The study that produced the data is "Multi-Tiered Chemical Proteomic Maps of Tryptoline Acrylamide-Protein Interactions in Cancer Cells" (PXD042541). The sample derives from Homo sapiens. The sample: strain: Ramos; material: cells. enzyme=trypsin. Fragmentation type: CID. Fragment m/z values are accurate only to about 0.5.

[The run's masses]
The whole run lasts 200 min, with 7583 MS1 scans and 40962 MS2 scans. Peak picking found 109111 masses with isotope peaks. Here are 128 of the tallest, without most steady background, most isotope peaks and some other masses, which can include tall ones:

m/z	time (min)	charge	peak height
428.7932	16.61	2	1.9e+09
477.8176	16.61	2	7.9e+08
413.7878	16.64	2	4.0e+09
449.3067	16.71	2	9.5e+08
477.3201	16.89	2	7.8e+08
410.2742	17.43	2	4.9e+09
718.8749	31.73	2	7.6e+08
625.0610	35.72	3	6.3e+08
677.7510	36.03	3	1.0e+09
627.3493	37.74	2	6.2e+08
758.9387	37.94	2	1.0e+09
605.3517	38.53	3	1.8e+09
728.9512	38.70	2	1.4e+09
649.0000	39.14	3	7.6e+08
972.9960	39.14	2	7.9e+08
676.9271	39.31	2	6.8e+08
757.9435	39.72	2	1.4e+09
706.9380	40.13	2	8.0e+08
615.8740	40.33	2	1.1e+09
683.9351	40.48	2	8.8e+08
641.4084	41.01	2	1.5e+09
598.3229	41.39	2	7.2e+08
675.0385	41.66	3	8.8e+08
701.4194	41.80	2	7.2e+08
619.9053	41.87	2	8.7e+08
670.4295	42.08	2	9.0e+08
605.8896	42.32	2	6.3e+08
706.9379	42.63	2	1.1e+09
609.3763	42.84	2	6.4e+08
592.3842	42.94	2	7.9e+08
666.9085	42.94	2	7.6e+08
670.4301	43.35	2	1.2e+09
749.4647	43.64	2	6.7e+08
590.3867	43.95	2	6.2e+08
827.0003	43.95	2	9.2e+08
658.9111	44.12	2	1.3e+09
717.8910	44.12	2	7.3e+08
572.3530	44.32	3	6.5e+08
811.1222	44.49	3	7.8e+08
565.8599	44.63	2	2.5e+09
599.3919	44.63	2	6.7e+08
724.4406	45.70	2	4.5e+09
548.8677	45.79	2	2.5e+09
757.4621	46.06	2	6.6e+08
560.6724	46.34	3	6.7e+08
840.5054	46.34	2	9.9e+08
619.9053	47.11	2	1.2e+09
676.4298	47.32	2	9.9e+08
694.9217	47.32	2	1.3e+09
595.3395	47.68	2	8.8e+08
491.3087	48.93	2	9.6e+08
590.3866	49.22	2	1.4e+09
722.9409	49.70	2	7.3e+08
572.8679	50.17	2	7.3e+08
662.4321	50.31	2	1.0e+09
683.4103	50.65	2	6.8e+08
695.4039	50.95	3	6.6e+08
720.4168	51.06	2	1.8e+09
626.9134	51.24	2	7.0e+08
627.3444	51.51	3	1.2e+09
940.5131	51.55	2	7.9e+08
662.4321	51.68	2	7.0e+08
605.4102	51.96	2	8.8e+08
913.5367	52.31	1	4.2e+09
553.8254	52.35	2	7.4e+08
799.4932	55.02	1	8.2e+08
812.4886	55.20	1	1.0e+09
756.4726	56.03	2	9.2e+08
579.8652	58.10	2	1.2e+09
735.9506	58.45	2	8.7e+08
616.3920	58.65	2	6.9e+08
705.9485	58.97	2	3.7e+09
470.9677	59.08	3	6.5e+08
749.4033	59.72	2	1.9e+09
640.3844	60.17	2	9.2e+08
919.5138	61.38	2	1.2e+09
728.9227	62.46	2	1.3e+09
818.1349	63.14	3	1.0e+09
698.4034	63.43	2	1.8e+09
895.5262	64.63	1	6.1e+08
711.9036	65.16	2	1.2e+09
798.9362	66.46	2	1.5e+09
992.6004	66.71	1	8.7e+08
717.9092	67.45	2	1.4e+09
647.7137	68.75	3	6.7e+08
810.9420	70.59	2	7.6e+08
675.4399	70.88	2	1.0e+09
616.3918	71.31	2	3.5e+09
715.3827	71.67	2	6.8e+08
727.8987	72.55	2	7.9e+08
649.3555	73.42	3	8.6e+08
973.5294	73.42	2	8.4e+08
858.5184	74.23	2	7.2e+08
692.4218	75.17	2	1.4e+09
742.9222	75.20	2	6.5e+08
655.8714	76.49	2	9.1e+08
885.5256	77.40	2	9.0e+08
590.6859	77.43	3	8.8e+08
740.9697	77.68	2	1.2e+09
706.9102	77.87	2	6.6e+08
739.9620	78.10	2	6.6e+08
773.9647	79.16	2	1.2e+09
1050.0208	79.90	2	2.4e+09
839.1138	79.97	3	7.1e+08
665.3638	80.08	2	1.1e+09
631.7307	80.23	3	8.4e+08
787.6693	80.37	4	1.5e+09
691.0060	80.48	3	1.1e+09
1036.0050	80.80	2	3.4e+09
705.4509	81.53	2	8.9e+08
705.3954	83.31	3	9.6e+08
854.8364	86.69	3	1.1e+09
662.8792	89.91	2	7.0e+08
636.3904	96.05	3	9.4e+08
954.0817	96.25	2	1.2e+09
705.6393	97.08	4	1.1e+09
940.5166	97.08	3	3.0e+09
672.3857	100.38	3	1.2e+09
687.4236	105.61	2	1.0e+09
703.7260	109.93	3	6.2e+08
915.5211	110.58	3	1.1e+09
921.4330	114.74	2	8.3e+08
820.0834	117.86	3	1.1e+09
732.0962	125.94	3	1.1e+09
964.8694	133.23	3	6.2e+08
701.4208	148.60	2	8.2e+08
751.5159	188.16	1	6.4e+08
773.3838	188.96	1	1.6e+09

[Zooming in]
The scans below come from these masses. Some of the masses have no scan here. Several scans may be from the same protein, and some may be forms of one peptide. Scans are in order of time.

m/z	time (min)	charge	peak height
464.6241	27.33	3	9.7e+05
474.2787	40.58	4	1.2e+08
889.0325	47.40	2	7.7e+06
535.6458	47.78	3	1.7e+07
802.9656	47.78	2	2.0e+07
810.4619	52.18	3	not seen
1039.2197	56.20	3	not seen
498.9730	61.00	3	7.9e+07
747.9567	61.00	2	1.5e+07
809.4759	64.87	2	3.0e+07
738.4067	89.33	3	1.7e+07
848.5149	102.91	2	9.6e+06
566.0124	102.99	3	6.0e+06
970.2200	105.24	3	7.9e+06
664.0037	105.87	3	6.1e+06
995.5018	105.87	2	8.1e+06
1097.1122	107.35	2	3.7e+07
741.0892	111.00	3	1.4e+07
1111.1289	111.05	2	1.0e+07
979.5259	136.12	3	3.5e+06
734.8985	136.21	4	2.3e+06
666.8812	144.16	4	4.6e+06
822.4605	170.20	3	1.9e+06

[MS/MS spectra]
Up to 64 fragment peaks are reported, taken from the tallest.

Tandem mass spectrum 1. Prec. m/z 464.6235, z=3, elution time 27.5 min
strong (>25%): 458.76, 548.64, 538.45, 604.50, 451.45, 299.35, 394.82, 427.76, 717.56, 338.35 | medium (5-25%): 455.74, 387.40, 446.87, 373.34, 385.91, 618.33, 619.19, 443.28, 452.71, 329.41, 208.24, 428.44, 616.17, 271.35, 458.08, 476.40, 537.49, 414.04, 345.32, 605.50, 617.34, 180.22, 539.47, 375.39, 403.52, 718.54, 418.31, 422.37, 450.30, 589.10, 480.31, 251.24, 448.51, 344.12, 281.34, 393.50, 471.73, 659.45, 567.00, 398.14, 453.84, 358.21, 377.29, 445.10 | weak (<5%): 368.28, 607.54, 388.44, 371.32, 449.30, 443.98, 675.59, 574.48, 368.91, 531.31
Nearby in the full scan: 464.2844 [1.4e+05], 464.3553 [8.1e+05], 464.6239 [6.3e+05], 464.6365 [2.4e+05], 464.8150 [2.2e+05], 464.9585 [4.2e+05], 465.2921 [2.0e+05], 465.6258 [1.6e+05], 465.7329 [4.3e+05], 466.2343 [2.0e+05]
Marked peaks: {"451.45": "y1 +K[TMTpro]", "538.45": "y2 +S", "675.59": "y3 +H", "394.82": "y4++ +I", "604.50": "b3 +[TMTpro]-GLE", "717.56": "b4 +I", "427.76": "b5++ +H", "338.35": "y3++ or y6-H2O+++", "458.76": "precursor-H2O+++", "539.47": "y2 iso1", "605.50": "b3 iso1", "718.54": "b4 iso1"}
Assignment: [TMTpro]-GLEIHSK[TMTpro] (80%) / other (20%)

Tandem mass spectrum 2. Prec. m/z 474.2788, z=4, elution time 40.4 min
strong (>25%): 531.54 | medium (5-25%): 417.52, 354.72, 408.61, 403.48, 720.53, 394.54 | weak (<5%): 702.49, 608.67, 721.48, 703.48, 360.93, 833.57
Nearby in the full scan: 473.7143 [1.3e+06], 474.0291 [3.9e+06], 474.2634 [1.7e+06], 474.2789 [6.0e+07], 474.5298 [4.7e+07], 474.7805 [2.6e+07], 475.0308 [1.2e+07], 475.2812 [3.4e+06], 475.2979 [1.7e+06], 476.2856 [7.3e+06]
Marked peaks: {"531.54": "y6++", "354.72": "y6+++", "720.53": "b6", "833.57": "b7 +I", "417.52": "b7++", "702.49": "b6-H2O", "408.61": "b7-H2O++ or b7-NH3++", "703.48": "b6-H2O iso1", "721.48": "b6 iso1"}
Assignment: ELHINLIPNK[TMTpro]QDR (60%) / other (40%)

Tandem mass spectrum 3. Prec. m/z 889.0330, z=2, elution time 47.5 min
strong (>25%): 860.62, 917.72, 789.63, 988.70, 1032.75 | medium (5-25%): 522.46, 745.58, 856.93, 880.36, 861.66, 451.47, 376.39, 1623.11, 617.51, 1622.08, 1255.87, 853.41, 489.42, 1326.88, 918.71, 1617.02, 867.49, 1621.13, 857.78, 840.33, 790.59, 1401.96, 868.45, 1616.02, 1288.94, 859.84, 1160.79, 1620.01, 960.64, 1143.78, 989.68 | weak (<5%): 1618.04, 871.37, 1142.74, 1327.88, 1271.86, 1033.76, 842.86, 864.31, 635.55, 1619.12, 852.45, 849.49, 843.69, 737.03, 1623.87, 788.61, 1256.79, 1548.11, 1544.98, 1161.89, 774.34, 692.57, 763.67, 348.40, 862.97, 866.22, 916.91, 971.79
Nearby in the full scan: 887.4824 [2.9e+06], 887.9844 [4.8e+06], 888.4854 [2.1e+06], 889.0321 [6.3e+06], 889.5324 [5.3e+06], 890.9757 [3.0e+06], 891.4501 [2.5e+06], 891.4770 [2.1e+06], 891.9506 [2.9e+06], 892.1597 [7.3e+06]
Marked peaks: {"451.47": "y1 +K[TMTpro]", "522.46": "y2 +A", "635.55": "y3 +I", "692.57": "y4 +G", "789.63": "y5 +P", "917.72": "y7 +GA", "1032.75": "y8 +N[Deamidated]", "1160.79": "y9 +Q", "1288.94": "y10 +Q", "1401.96": "y11 +L", "376.39": "b1 +[TMTpro]-A", "489.42": "b2 +L", "617.51": "b3 +Q", "745.58": "b4 +Q", "988.70": "b7 +N[Deamidated]GA", "1142.74": "b9 +PG", "1255.87": "b10 +I", "1326.88": "b11 +A", "1143.78": "y9-NH3", "1271.86": "y10-NH3", "971.79": "b7-NH3", "348.40": "a1", "960.64": "a7", "860.62": "b5 or y6", "880.36": "precursor-H2O++", "790.59": "y5 iso1", "918.71": "y7 iso1", "989.68": "b7 iso1", "1033.76": "y8 iso1", "1161.89": "y9 iso1", "1256.79": "b10 iso1", "1327.88": "b11 iso1"}
Assignment: [TMTpro]-ALQQN[Deamidated]GAPGIAK[TMTpro] (30%) / other (70%)

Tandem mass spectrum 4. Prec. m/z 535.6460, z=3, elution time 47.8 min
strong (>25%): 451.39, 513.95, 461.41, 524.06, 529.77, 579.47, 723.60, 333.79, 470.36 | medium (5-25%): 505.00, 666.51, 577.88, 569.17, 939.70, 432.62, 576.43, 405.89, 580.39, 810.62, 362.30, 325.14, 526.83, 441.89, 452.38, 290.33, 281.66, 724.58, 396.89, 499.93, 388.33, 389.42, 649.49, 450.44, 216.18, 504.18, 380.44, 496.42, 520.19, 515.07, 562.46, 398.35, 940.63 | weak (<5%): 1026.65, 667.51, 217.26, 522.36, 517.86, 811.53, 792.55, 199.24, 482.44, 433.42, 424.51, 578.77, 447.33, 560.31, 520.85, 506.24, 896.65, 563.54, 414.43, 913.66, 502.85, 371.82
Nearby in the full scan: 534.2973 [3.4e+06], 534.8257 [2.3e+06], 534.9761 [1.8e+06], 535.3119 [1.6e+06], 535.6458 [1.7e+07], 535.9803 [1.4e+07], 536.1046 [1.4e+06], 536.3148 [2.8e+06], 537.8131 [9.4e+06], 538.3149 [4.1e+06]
Marked peaks: {"451.39": "y1 +K[TMTpro]", "579.47": "y2 +Q", "290.33": "y2++", "666.51": "y3 +S", "333.79": "y3++", "398.35": "y4++ +E", "441.89": "y5++ +S", "576.43": "b3 +[TMTpro]-SAL", "723.60": "b4 +F", "362.30": "b4++", "810.62": "b5 +S", "405.89": "b5++", "939.70": "b6 +E", "470.36": "b6++", "1026.65": "b7 +S", "513.95": "b7++", "577.88": "b8++ +Q", "562.46": "y2-NH3", "649.49": "y3-NH3", "792.55": "b5-H2O", "396.89": "b5-H2O++", "461.41": "b6-H2O++", "505.00": "b7-H2O++", "569.17": "b8-H2O++", "529.77": "precursor-H2O+++", "452.38": "y1 iso1", "563.54": "y2-NH3 iso1", "580.39": "y2 iso1", "667.51": "y3 iso1", "724.58": "b4 iso1", "811.53": "b5 iso1", "940.63": "b6 iso1"}
Assignment: [TMTpro]-SALFSESQK[TMTpro] (99%)

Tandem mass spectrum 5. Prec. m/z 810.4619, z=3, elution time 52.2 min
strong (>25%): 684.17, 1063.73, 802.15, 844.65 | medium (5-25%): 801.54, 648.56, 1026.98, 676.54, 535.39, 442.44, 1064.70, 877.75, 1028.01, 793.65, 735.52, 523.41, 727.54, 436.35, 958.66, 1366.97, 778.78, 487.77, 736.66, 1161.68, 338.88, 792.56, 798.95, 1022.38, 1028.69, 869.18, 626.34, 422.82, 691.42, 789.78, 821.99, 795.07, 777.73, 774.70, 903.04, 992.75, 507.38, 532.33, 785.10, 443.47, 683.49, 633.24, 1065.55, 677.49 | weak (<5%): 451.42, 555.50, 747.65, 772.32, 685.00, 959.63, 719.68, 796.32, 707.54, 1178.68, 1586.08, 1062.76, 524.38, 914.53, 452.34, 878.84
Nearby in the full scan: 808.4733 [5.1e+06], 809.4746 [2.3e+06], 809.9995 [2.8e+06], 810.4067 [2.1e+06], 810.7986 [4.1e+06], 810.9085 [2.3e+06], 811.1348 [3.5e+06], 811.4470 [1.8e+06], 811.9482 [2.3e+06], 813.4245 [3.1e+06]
Marked peaks: {"451.42": "y1 +K[TMTpro]", "676.54": "y3 +PQ", "338.88": "y3++", "844.65": "y5 +PA", "422.82": "y5++", "958.66": "y6 +N", "1366.97": "y10", "684.17": "y10++", "719.68": "y11++ +A", "798.95": "y13++ +SA", "992.75": "b8", "1063.73": "b9 +A", "1586.08": "b14", "793.65": "b14++", "877.75": "b16++ +PA", "523.41": "b9-H2O++", "727.54": "b13-H2O++", "677.49": "y3 iso1", "959.63": "y6 iso1", "1064.70": "b9 iso1"}
Assignment: [TMTpro]-VQGASSSAAPPTLNPAPQK[TMTpro] (99%)

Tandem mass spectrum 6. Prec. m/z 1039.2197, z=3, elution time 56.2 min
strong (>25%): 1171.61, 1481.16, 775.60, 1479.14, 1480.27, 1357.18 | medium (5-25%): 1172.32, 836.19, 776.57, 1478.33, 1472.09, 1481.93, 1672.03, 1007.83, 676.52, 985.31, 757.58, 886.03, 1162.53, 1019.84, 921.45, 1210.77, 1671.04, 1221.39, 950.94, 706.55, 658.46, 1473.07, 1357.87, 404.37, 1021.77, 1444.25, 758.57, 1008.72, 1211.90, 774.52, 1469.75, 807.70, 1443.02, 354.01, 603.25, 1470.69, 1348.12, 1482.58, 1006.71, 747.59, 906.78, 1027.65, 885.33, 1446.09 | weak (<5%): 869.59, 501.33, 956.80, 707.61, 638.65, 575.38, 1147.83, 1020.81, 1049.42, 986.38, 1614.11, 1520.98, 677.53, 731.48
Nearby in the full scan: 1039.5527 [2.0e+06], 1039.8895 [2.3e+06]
Marked peaks: {"706.55": "y3 +VK[TMTpro]R", "354.01": "y3++", "950.94": "y5 +ED", "1443.02": "y11", "1614.11": "y14 +GGG", "807.70": "y14++", "1671.04": "y15 +G", "836.19": "y15++", "921.45": "y17++ +AV", "956.80": "y18++ +A", "985.31": "y19++ +G", "1049.42": "y21++ +GA", "1357.18": "y27++", "404.37": "b1 +[TMTpro]-V", "575.38": "b3 +GN", "676.52": "b4 +T", "775.60": "b5 +V", "1019.84": "b7 +PF", "1147.83": "b9 +GA", "1446.09": "b13", "1162.53": "y23-H2O++", "757.58": "b5-H2O", "677.53": "b4 iso1", "707.61": "y3 iso1", "776.57": "b5 iso1"}
Assignment: [TMTpro]-VGNTVPFGAGAAVGGGGGSSSSSEDVK[TMTpro]R (99%)

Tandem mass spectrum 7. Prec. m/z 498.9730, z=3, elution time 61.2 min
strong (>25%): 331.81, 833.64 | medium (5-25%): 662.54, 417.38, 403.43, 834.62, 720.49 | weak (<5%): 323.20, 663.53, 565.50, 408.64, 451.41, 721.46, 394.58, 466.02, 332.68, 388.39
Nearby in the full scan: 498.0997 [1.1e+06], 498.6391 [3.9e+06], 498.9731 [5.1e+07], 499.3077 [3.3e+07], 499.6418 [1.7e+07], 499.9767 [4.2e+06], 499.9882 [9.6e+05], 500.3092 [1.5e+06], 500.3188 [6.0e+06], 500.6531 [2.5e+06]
Marked peaks: {"451.41": "y1 +K[TMTpro]", "565.50": "y2 +N", "662.54": "y3 +P", "331.81": "y3++", "720.49": "b6", "833.64": "b7 +I", "417.38": "b7++", "663.53": "y3 iso1", "721.46": "b6 iso1", "834.62": "b7 iso1"}
Assignment: ELHINLIPNK[TMTpro] (90%)

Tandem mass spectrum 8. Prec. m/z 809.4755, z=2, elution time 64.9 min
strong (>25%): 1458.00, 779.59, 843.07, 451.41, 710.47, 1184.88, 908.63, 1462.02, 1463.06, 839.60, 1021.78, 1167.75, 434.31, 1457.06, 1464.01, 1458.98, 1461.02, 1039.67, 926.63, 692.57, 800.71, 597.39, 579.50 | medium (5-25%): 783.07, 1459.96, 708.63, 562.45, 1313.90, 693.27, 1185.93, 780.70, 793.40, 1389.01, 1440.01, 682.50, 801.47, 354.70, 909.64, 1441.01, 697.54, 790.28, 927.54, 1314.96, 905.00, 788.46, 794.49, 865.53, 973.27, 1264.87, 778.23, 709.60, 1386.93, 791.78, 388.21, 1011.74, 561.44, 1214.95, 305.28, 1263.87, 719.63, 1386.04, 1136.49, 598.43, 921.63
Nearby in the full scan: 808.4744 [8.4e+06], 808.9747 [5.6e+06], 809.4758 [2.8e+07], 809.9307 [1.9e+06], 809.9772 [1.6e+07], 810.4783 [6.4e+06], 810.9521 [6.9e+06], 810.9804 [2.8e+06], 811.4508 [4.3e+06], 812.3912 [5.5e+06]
Marked peaks: {"451.41": "y1 +K[TMTpro]", "579.50": "y2 +Q", "692.57": "y3 +L", "779.59": "y4 +S", "908.63": "y5 +E", "1021.78": "y6 +L", "1184.88": "y7 +Y", "434.31": "b1 +[TMTpro]-E", "597.39": "b2 +Y", "710.47": "b3 +L", "839.60": "b4 +E", "926.63": "b5 +S", "1039.67": "b6 +L", "1167.75": "b7 +Q", "561.44": "y2-H2O", "562.45": "y2-NH3", "682.50": "a3", "800.71": "precursor-H2O++", "598.43": "b2 iso1", "780.70": "y4 iso1", "909.64": "y5 iso1", "927.54": "b5 iso1", "1185.93": "y7 iso1"}
Assignment: [TMTpro]-EYLESLQK[TMTpro] (99%)

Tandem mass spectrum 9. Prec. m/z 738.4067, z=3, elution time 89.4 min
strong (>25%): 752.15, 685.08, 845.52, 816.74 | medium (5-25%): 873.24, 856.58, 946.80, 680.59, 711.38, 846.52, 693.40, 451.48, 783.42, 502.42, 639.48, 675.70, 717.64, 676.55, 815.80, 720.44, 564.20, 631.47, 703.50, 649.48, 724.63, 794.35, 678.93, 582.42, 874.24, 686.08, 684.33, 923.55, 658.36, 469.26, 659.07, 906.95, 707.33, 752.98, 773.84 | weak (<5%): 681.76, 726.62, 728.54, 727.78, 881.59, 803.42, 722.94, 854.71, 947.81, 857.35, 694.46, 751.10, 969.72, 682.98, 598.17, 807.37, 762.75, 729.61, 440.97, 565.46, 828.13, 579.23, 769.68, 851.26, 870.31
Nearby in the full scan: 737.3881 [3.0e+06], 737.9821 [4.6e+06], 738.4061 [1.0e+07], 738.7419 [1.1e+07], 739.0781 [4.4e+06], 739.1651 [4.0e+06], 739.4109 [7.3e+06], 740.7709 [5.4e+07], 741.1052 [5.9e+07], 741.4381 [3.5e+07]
Marked peaks: {"502.42": "y4", "649.48": "y5 +F", "845.52": "y7 +PV", "639.48": "y8++ +K[TMTpro]", "752.15": "y10++ +PQ", "816.74": "y11++ +E", "873.24": "y12++ +I", "946.80": "y13++ +F", "680.59": "y14+++ +F", "469.26": "b4", "582.42": "b5 +I", "711.38": "b6 +E", "685.08": "b9++ +PQK[TMTpro]", "783.42": "b11++ +PV", "856.58": "b12++ +F", "693.40": "b6-H2O", "694.46": "b6-H2O iso1", "846.52": "y7 iso1"}
Assignment: SSFFIEPQK[TMTpro]PVFPETR (99%)

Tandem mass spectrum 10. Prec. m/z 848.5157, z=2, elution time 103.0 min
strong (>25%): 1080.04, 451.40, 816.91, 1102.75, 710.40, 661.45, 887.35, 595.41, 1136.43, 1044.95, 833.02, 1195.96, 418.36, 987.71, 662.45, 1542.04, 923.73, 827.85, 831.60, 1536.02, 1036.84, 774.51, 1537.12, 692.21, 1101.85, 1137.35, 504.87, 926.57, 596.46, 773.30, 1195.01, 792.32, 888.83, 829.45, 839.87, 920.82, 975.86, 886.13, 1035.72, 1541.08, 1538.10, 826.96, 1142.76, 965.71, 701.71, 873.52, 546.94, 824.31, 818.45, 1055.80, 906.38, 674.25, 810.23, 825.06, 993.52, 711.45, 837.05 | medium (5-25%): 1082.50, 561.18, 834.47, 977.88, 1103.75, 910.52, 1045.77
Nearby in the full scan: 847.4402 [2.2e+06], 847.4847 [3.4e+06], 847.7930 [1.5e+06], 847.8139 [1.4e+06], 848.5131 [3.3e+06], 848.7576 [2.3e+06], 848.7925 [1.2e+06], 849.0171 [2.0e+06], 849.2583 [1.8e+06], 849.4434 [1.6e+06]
Marked peaks: {"451.40": "y1 +K[TMTpro]", "595.41": "y3 +SG", "710.40": "y4 +D", "1035.72": "y7 +LLV", "418.36": "b1 +[TMTpro]-I", "661.45": "b3 +QD", "774.51": "b4 +L", "839.87": "precursor-H2O++", "711.45": "y4 iso1"}
Assignment: [TMTpro]-IQDLLVDSGK[TMTpro] (99%)

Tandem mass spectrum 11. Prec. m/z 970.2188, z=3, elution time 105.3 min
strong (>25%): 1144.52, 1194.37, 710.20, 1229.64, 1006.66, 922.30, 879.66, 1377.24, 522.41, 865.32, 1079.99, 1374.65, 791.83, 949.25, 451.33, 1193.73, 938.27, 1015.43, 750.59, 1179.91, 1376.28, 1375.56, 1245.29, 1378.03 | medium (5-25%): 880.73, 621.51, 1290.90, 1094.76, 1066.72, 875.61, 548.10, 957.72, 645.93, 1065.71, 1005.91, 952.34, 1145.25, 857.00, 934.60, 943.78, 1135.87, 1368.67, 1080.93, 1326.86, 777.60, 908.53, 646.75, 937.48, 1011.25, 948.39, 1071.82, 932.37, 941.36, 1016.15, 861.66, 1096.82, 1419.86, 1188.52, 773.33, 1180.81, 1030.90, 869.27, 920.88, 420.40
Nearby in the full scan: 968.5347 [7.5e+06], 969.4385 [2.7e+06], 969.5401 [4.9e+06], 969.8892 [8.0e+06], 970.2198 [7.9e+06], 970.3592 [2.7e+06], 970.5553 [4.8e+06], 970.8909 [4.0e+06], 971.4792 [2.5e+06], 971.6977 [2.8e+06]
Marked peaks: {"451.33": "y1 +K[TMTpro]", "522.41": "y2 +A", "621.51": "y3 +V", "750.59": "y4 +E", "879.66": "y5 +E", "1065.71": "y7 +SV", "1326.86": "y9 +FN", "1245.29": "y16++", "420.40": "b1 +[TMTpro]-D", "1094.76": "b4 +IK[TMTpro]E", "548.10": "b4++", "1290.90": "b6 +PV", "645.93": "b6++", "1419.86": "b7 +Q[Deamidated]", "791.83": "b8++ +Y", "1015.43": "b12++", "1079.99": "b13++ +E", "1144.52": "b14++ +E", "1194.37": "b15++ +V", "1229.64": "b16++ +A", "1006.66": "b12-H2O++", "1135.87": "b14-H2O++", "1179.91": "y8 or y15-H2O++", "880.73": "y5 iso1"}
Assignment: [TMTpro]-DIK[TMTpro]EPVQ[Deamidated]YFNSVEEVAK[TMTpro] (65%) / [TMTpro]-DIK[TMTpro]EPVQYFN[Deamidated]SVEEVAK[TMTpro] (15%) / [TMTpro]-DIK[TMTpro]EPVQYFNSVEEVAK[TMTpro] isolated at M+1 (5%)
Deamidation and a 13C precursor both add about 1 Da.

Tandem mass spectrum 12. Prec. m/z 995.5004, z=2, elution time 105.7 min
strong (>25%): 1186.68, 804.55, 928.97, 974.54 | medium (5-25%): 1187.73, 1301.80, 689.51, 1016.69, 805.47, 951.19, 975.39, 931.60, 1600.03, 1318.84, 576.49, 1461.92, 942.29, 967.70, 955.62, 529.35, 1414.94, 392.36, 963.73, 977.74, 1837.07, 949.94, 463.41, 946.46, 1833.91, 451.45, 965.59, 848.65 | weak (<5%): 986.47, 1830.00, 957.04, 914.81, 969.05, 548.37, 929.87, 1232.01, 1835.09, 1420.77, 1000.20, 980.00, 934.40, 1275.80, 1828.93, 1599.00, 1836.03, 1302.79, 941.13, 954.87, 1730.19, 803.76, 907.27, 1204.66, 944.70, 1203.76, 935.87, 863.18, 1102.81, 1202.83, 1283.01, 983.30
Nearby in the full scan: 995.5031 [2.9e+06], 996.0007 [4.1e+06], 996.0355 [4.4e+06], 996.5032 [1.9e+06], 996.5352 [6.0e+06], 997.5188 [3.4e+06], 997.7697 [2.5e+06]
Marked peaks: {"529.35": "y4", "974.54": "y7 +WVC[Carbamidomethyl]", "1186.68": "y9 +PD", "1599.00": "y13", "392.36": "b1 +[TMTpro]-S", "463.41": "b2 +A", "576.49": "b3 +L", "804.55": "b5 +LD", "1016.69": "b7 +PD", "1202.83": "b8 +W", "1301.80": "b9 +V", "1461.92": "b10 +C[Carbamidomethyl]", "689.51": "b4 or y5", "805.47": "b5 iso1", "975.39": "y7 iso1", "1187.73": "y9 iso1", "1302.79": "b9 iso1"}
Assignment: [TMTpro]-SALLDPDWVC[Carbamidomethyl]PPC[Carbamidomethyl]R (99%)

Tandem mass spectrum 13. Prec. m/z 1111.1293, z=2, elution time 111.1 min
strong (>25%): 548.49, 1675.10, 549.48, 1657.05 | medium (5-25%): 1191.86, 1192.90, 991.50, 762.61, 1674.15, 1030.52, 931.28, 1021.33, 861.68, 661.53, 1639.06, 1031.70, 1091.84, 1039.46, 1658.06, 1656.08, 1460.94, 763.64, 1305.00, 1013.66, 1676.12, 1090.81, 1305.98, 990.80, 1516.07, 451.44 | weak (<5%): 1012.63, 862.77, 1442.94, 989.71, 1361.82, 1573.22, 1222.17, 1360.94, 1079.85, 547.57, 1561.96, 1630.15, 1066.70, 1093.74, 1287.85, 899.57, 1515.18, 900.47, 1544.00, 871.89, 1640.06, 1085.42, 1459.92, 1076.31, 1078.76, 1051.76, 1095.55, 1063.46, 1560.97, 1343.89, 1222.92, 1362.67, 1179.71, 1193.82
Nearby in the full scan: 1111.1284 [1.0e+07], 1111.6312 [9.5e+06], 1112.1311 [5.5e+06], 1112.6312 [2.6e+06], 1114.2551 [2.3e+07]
Marked peaks: {"451.44": "y1 +K[TMTpro]", "548.49": "y2 +P", "661.53": "y3 +I", "762.61": "y4 +T", "861.68": "y5 +V", "989.71": "y6 +Q", "1090.81": "y7 +T", "1191.86": "y8 +T", "1305.00": "y9 +I", "1515.18": "y11 +PI", "1459.92": "b15", "1560.97": "b16 +T", "1674.15": "b17 +I", "1287.85": "y9-NH3", "899.57": "b10-H2O", "1012.63": "b11-H2O", "1656.08": "b17-H2O", "1657.05": "b17-NH3", "1030.52": "b11 or y17-H2O++", "549.48": "y2 iso1", "763.64": "y4 iso1", "862.77": "y5 iso1", "1305.98": "y9 iso1", "1658.06": "b17-NH3 iso1"}
Assignment: GSYGDLGGPIITTQVTIPK[TMTpro] (99%)

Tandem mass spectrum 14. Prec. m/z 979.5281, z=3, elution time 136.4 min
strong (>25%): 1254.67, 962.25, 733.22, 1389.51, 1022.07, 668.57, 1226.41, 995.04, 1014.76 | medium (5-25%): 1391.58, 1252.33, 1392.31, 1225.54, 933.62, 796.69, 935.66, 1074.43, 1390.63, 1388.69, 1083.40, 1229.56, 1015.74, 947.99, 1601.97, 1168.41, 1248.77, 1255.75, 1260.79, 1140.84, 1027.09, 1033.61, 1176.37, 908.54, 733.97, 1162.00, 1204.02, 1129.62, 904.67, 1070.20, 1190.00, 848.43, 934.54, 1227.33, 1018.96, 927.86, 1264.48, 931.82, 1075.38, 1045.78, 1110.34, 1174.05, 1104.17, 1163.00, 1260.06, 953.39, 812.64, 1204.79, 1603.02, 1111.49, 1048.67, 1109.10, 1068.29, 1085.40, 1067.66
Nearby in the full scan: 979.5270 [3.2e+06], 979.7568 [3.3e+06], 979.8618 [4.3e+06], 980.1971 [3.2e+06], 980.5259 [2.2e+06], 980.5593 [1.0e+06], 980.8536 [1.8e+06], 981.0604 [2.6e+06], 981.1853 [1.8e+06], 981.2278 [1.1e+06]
Marked peaks: {"1014.76": "y9", "1129.62": "y10 +D", "1601.97": "y14", "1260.06": "y22++", "668.57": "b9++", "904.67": "b13++", "962.25": "b14++ +D", "1083.40": "b16++ +LE", "1190.00": "b18++ +NV", "1015.74": "y9 iso1", "1603.02": "y14 iso1"}
Assignment: [TMTpro]-ISSFRPVEDITEEDLENVAITVR (90%)

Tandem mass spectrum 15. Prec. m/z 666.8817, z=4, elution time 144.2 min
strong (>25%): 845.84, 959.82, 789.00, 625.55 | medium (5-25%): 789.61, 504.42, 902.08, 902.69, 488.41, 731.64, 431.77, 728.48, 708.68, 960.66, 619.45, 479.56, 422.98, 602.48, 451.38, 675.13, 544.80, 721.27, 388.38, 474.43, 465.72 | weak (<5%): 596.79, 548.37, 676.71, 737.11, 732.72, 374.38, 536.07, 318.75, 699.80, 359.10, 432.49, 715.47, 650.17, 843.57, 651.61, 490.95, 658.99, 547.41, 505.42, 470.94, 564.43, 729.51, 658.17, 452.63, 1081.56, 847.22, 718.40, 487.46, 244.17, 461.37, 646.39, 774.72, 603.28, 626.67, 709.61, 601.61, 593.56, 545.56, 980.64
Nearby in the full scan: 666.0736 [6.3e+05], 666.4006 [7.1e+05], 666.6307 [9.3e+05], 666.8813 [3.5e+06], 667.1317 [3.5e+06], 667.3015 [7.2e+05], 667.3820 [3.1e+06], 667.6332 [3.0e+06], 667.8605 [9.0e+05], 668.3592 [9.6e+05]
Marked peaks: {"728.48": "y6", "843.57": "y7 +D", "980.64": "y8 +H", "625.55": "y11++ +GVL", "675.13": "y12++ +V", "731.64": "y13++ +L", "789.00": "y14++ +D", "845.84": "y15++ +L", "902.08": "y16++ +I", "959.82": "y17++ +D", "504.42": "b2 +AK[TMTpro]", "619.45": "b3 +D", "431.77": "b5++ +QD", "708.68": "b10++", "737.11": "b11++ +G", "488.41": "b6++ or y13+++", "505.42": "b2 iso1"}
Assignment: AK[TMTpro]DQDILDLVGVLHDPETLLR (99%)

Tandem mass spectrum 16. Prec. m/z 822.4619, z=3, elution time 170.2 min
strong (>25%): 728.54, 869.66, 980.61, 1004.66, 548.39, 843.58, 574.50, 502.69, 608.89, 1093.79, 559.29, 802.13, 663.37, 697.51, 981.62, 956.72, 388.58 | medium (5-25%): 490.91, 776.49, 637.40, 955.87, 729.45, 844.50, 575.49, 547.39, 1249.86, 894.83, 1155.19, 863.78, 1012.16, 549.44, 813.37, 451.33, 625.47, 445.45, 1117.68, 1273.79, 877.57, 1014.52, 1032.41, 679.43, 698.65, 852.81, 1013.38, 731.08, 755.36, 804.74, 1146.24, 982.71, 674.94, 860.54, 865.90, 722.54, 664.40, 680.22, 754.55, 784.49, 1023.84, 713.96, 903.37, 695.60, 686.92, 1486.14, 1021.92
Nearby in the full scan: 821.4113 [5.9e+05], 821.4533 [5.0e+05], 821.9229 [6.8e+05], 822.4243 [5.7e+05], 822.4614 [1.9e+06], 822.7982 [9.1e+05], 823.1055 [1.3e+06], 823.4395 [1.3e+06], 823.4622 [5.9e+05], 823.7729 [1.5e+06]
Against scan 15, the neutral mass is about 199.13 Da lighter. The peaks in common include that scan's y6, y7, y8, y11++ and y12++. Moved by the same mass, divided by the ion's charge: that scan's b11++ to 637.40 (b9++ here).
Marked peaks: {"728.54": "y6", "843.58": "y7 +D", "980.61": "y8 +H", "490.91": "y8++", "1093.79": "y9 +L", "547.39": "y9++", "1249.86": "y11 +GV", "625.47": "y11++", "674.94": "y12++ +V", "1023.84": "y18++", "548.39": "b2 +[TMTpro]-DQ", "663.37": "b3 +D", "776.49": "b4 +I", "1004.66": "b6 +LD", "1117.68": "b7 +L", "1273.79": "b9 +VG", "637.40": "b9++", "686.92": "b10++ +V", "869.66": "b13++ +LHD", "1146.24": "b18++", "722.54": "y13-H2O++", "860.54": "b13-H2O++", "549.44": "b2 iso1", "664.40": "b3 iso1", "729.45": "y6 iso1", "844.50": "y7 iso1", "981.62": "y8 iso1"}
Assignment: [TMTpro]-DQDILDLVGVLHDPETLLR (99%)

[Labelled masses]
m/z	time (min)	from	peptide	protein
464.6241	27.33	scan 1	[TMTpro]-GLEIHSK[TMTpro] (uncertain)	TRAPPC9, if the peptide is right
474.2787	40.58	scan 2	ELHINLIPNK[TMTpro]QDR (uncertain)	HSP90AA1, if the peptide is right
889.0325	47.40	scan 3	[TMTpro]-ALQQN[Deamidated]GAPGIAK[TMTpro] (only a guess)	ELOVL1, if the peptide is right
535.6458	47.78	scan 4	[TMTpro]-SALFSESQK[TMTpro]	CHAMP1
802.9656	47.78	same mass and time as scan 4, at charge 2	[TMTpro]-SALFSESQK[TMTpro]	CHAMP1
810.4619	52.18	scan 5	[TMTpro]-VQGASSSAAPPTLNPAPQK[TMTpro]	FCRLA
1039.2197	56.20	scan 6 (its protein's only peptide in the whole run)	[TMTpro]-VGNTVPFGAGAAVGGGGGSSSSSEDVK[TMTpro]R	IRS1 (rests on one peptide)
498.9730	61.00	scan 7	ELHINLIPNK[TMTpro]	HSP90AA1 (or a close relative)
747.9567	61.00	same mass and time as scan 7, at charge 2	ELHINLIPNK[TMTpro]	HSP90AA1 (or a close relative)
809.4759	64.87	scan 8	[TMTpro]-EYLESLQK[TMTpro]	CDCA7L
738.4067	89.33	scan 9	SSFFIEPQK[TMTpro]PVFPETR	CHAMP1
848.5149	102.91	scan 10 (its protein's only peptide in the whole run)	[TMTpro]-IQDLLVDSGK[TMTpro]	TNFRSF10A (rests on one peptide)
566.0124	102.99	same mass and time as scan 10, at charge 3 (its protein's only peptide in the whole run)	[TMTpro]-IQDLLVDSGK[TMTpro]	TNFRSF10A (rests on one peptide)
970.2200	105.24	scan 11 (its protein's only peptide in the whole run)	[TMTpro]-DIK[TMTpro]EPVQ[Deamidated]YFNSVEEVAK[TMTpro] (uncertain)	GAREM1 (rests on one peptide)
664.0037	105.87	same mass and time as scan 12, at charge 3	[TMTpro]-SALLDPDWVC[Carbamidomethyl]PPC[Carbamidomethyl]R	CDCA7L
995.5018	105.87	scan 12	[TMTpro]-SALLDPDWVC[Carbamidomethyl]PPC[Carbamidomethyl]R	CDCA7L
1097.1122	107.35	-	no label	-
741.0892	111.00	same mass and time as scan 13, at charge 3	GSYGDLGGPIITTQVTIPK[TMTpro]	HNRNPK
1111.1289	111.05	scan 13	GSYGDLGGPIITTQVTIPK[TMTpro]	HNRNPK
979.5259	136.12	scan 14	[TMTpro]-ISSFRPVEDITEEDLENVAITVR	CDCA7L
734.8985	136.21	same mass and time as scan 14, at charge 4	[TMTpro]-ISSFRPVEDITEEDLENVAITVR	CDCA7L
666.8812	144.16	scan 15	AK[TMTpro]DQDILDLVGVLHDPETLLR	HMBS
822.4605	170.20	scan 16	[TMTpro]-DQDILDLVGVLHDPETLLR	HMBS

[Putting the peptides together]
- Scans 4 and 9: 2 peptides of Chromosome alignment-maintaining phosphoprotein 1 (CHAMP1, Q96JM3). These scans cover residues 482-497 and 566-574 of its 812 residues.
- Scans 8, 12 and 14: 3 peptides of Cell division cycle-associated 7-like protein (CDCA7L, Q96GN5). These scans cover residues 319-341, 394-407 and 441-448 of its 454 residues.
- Scans 15 and 16: 2 peptides of Porphobilinogen deaminase (HMBS, P08397). These scans cover residues 226-246 of its 361 residues.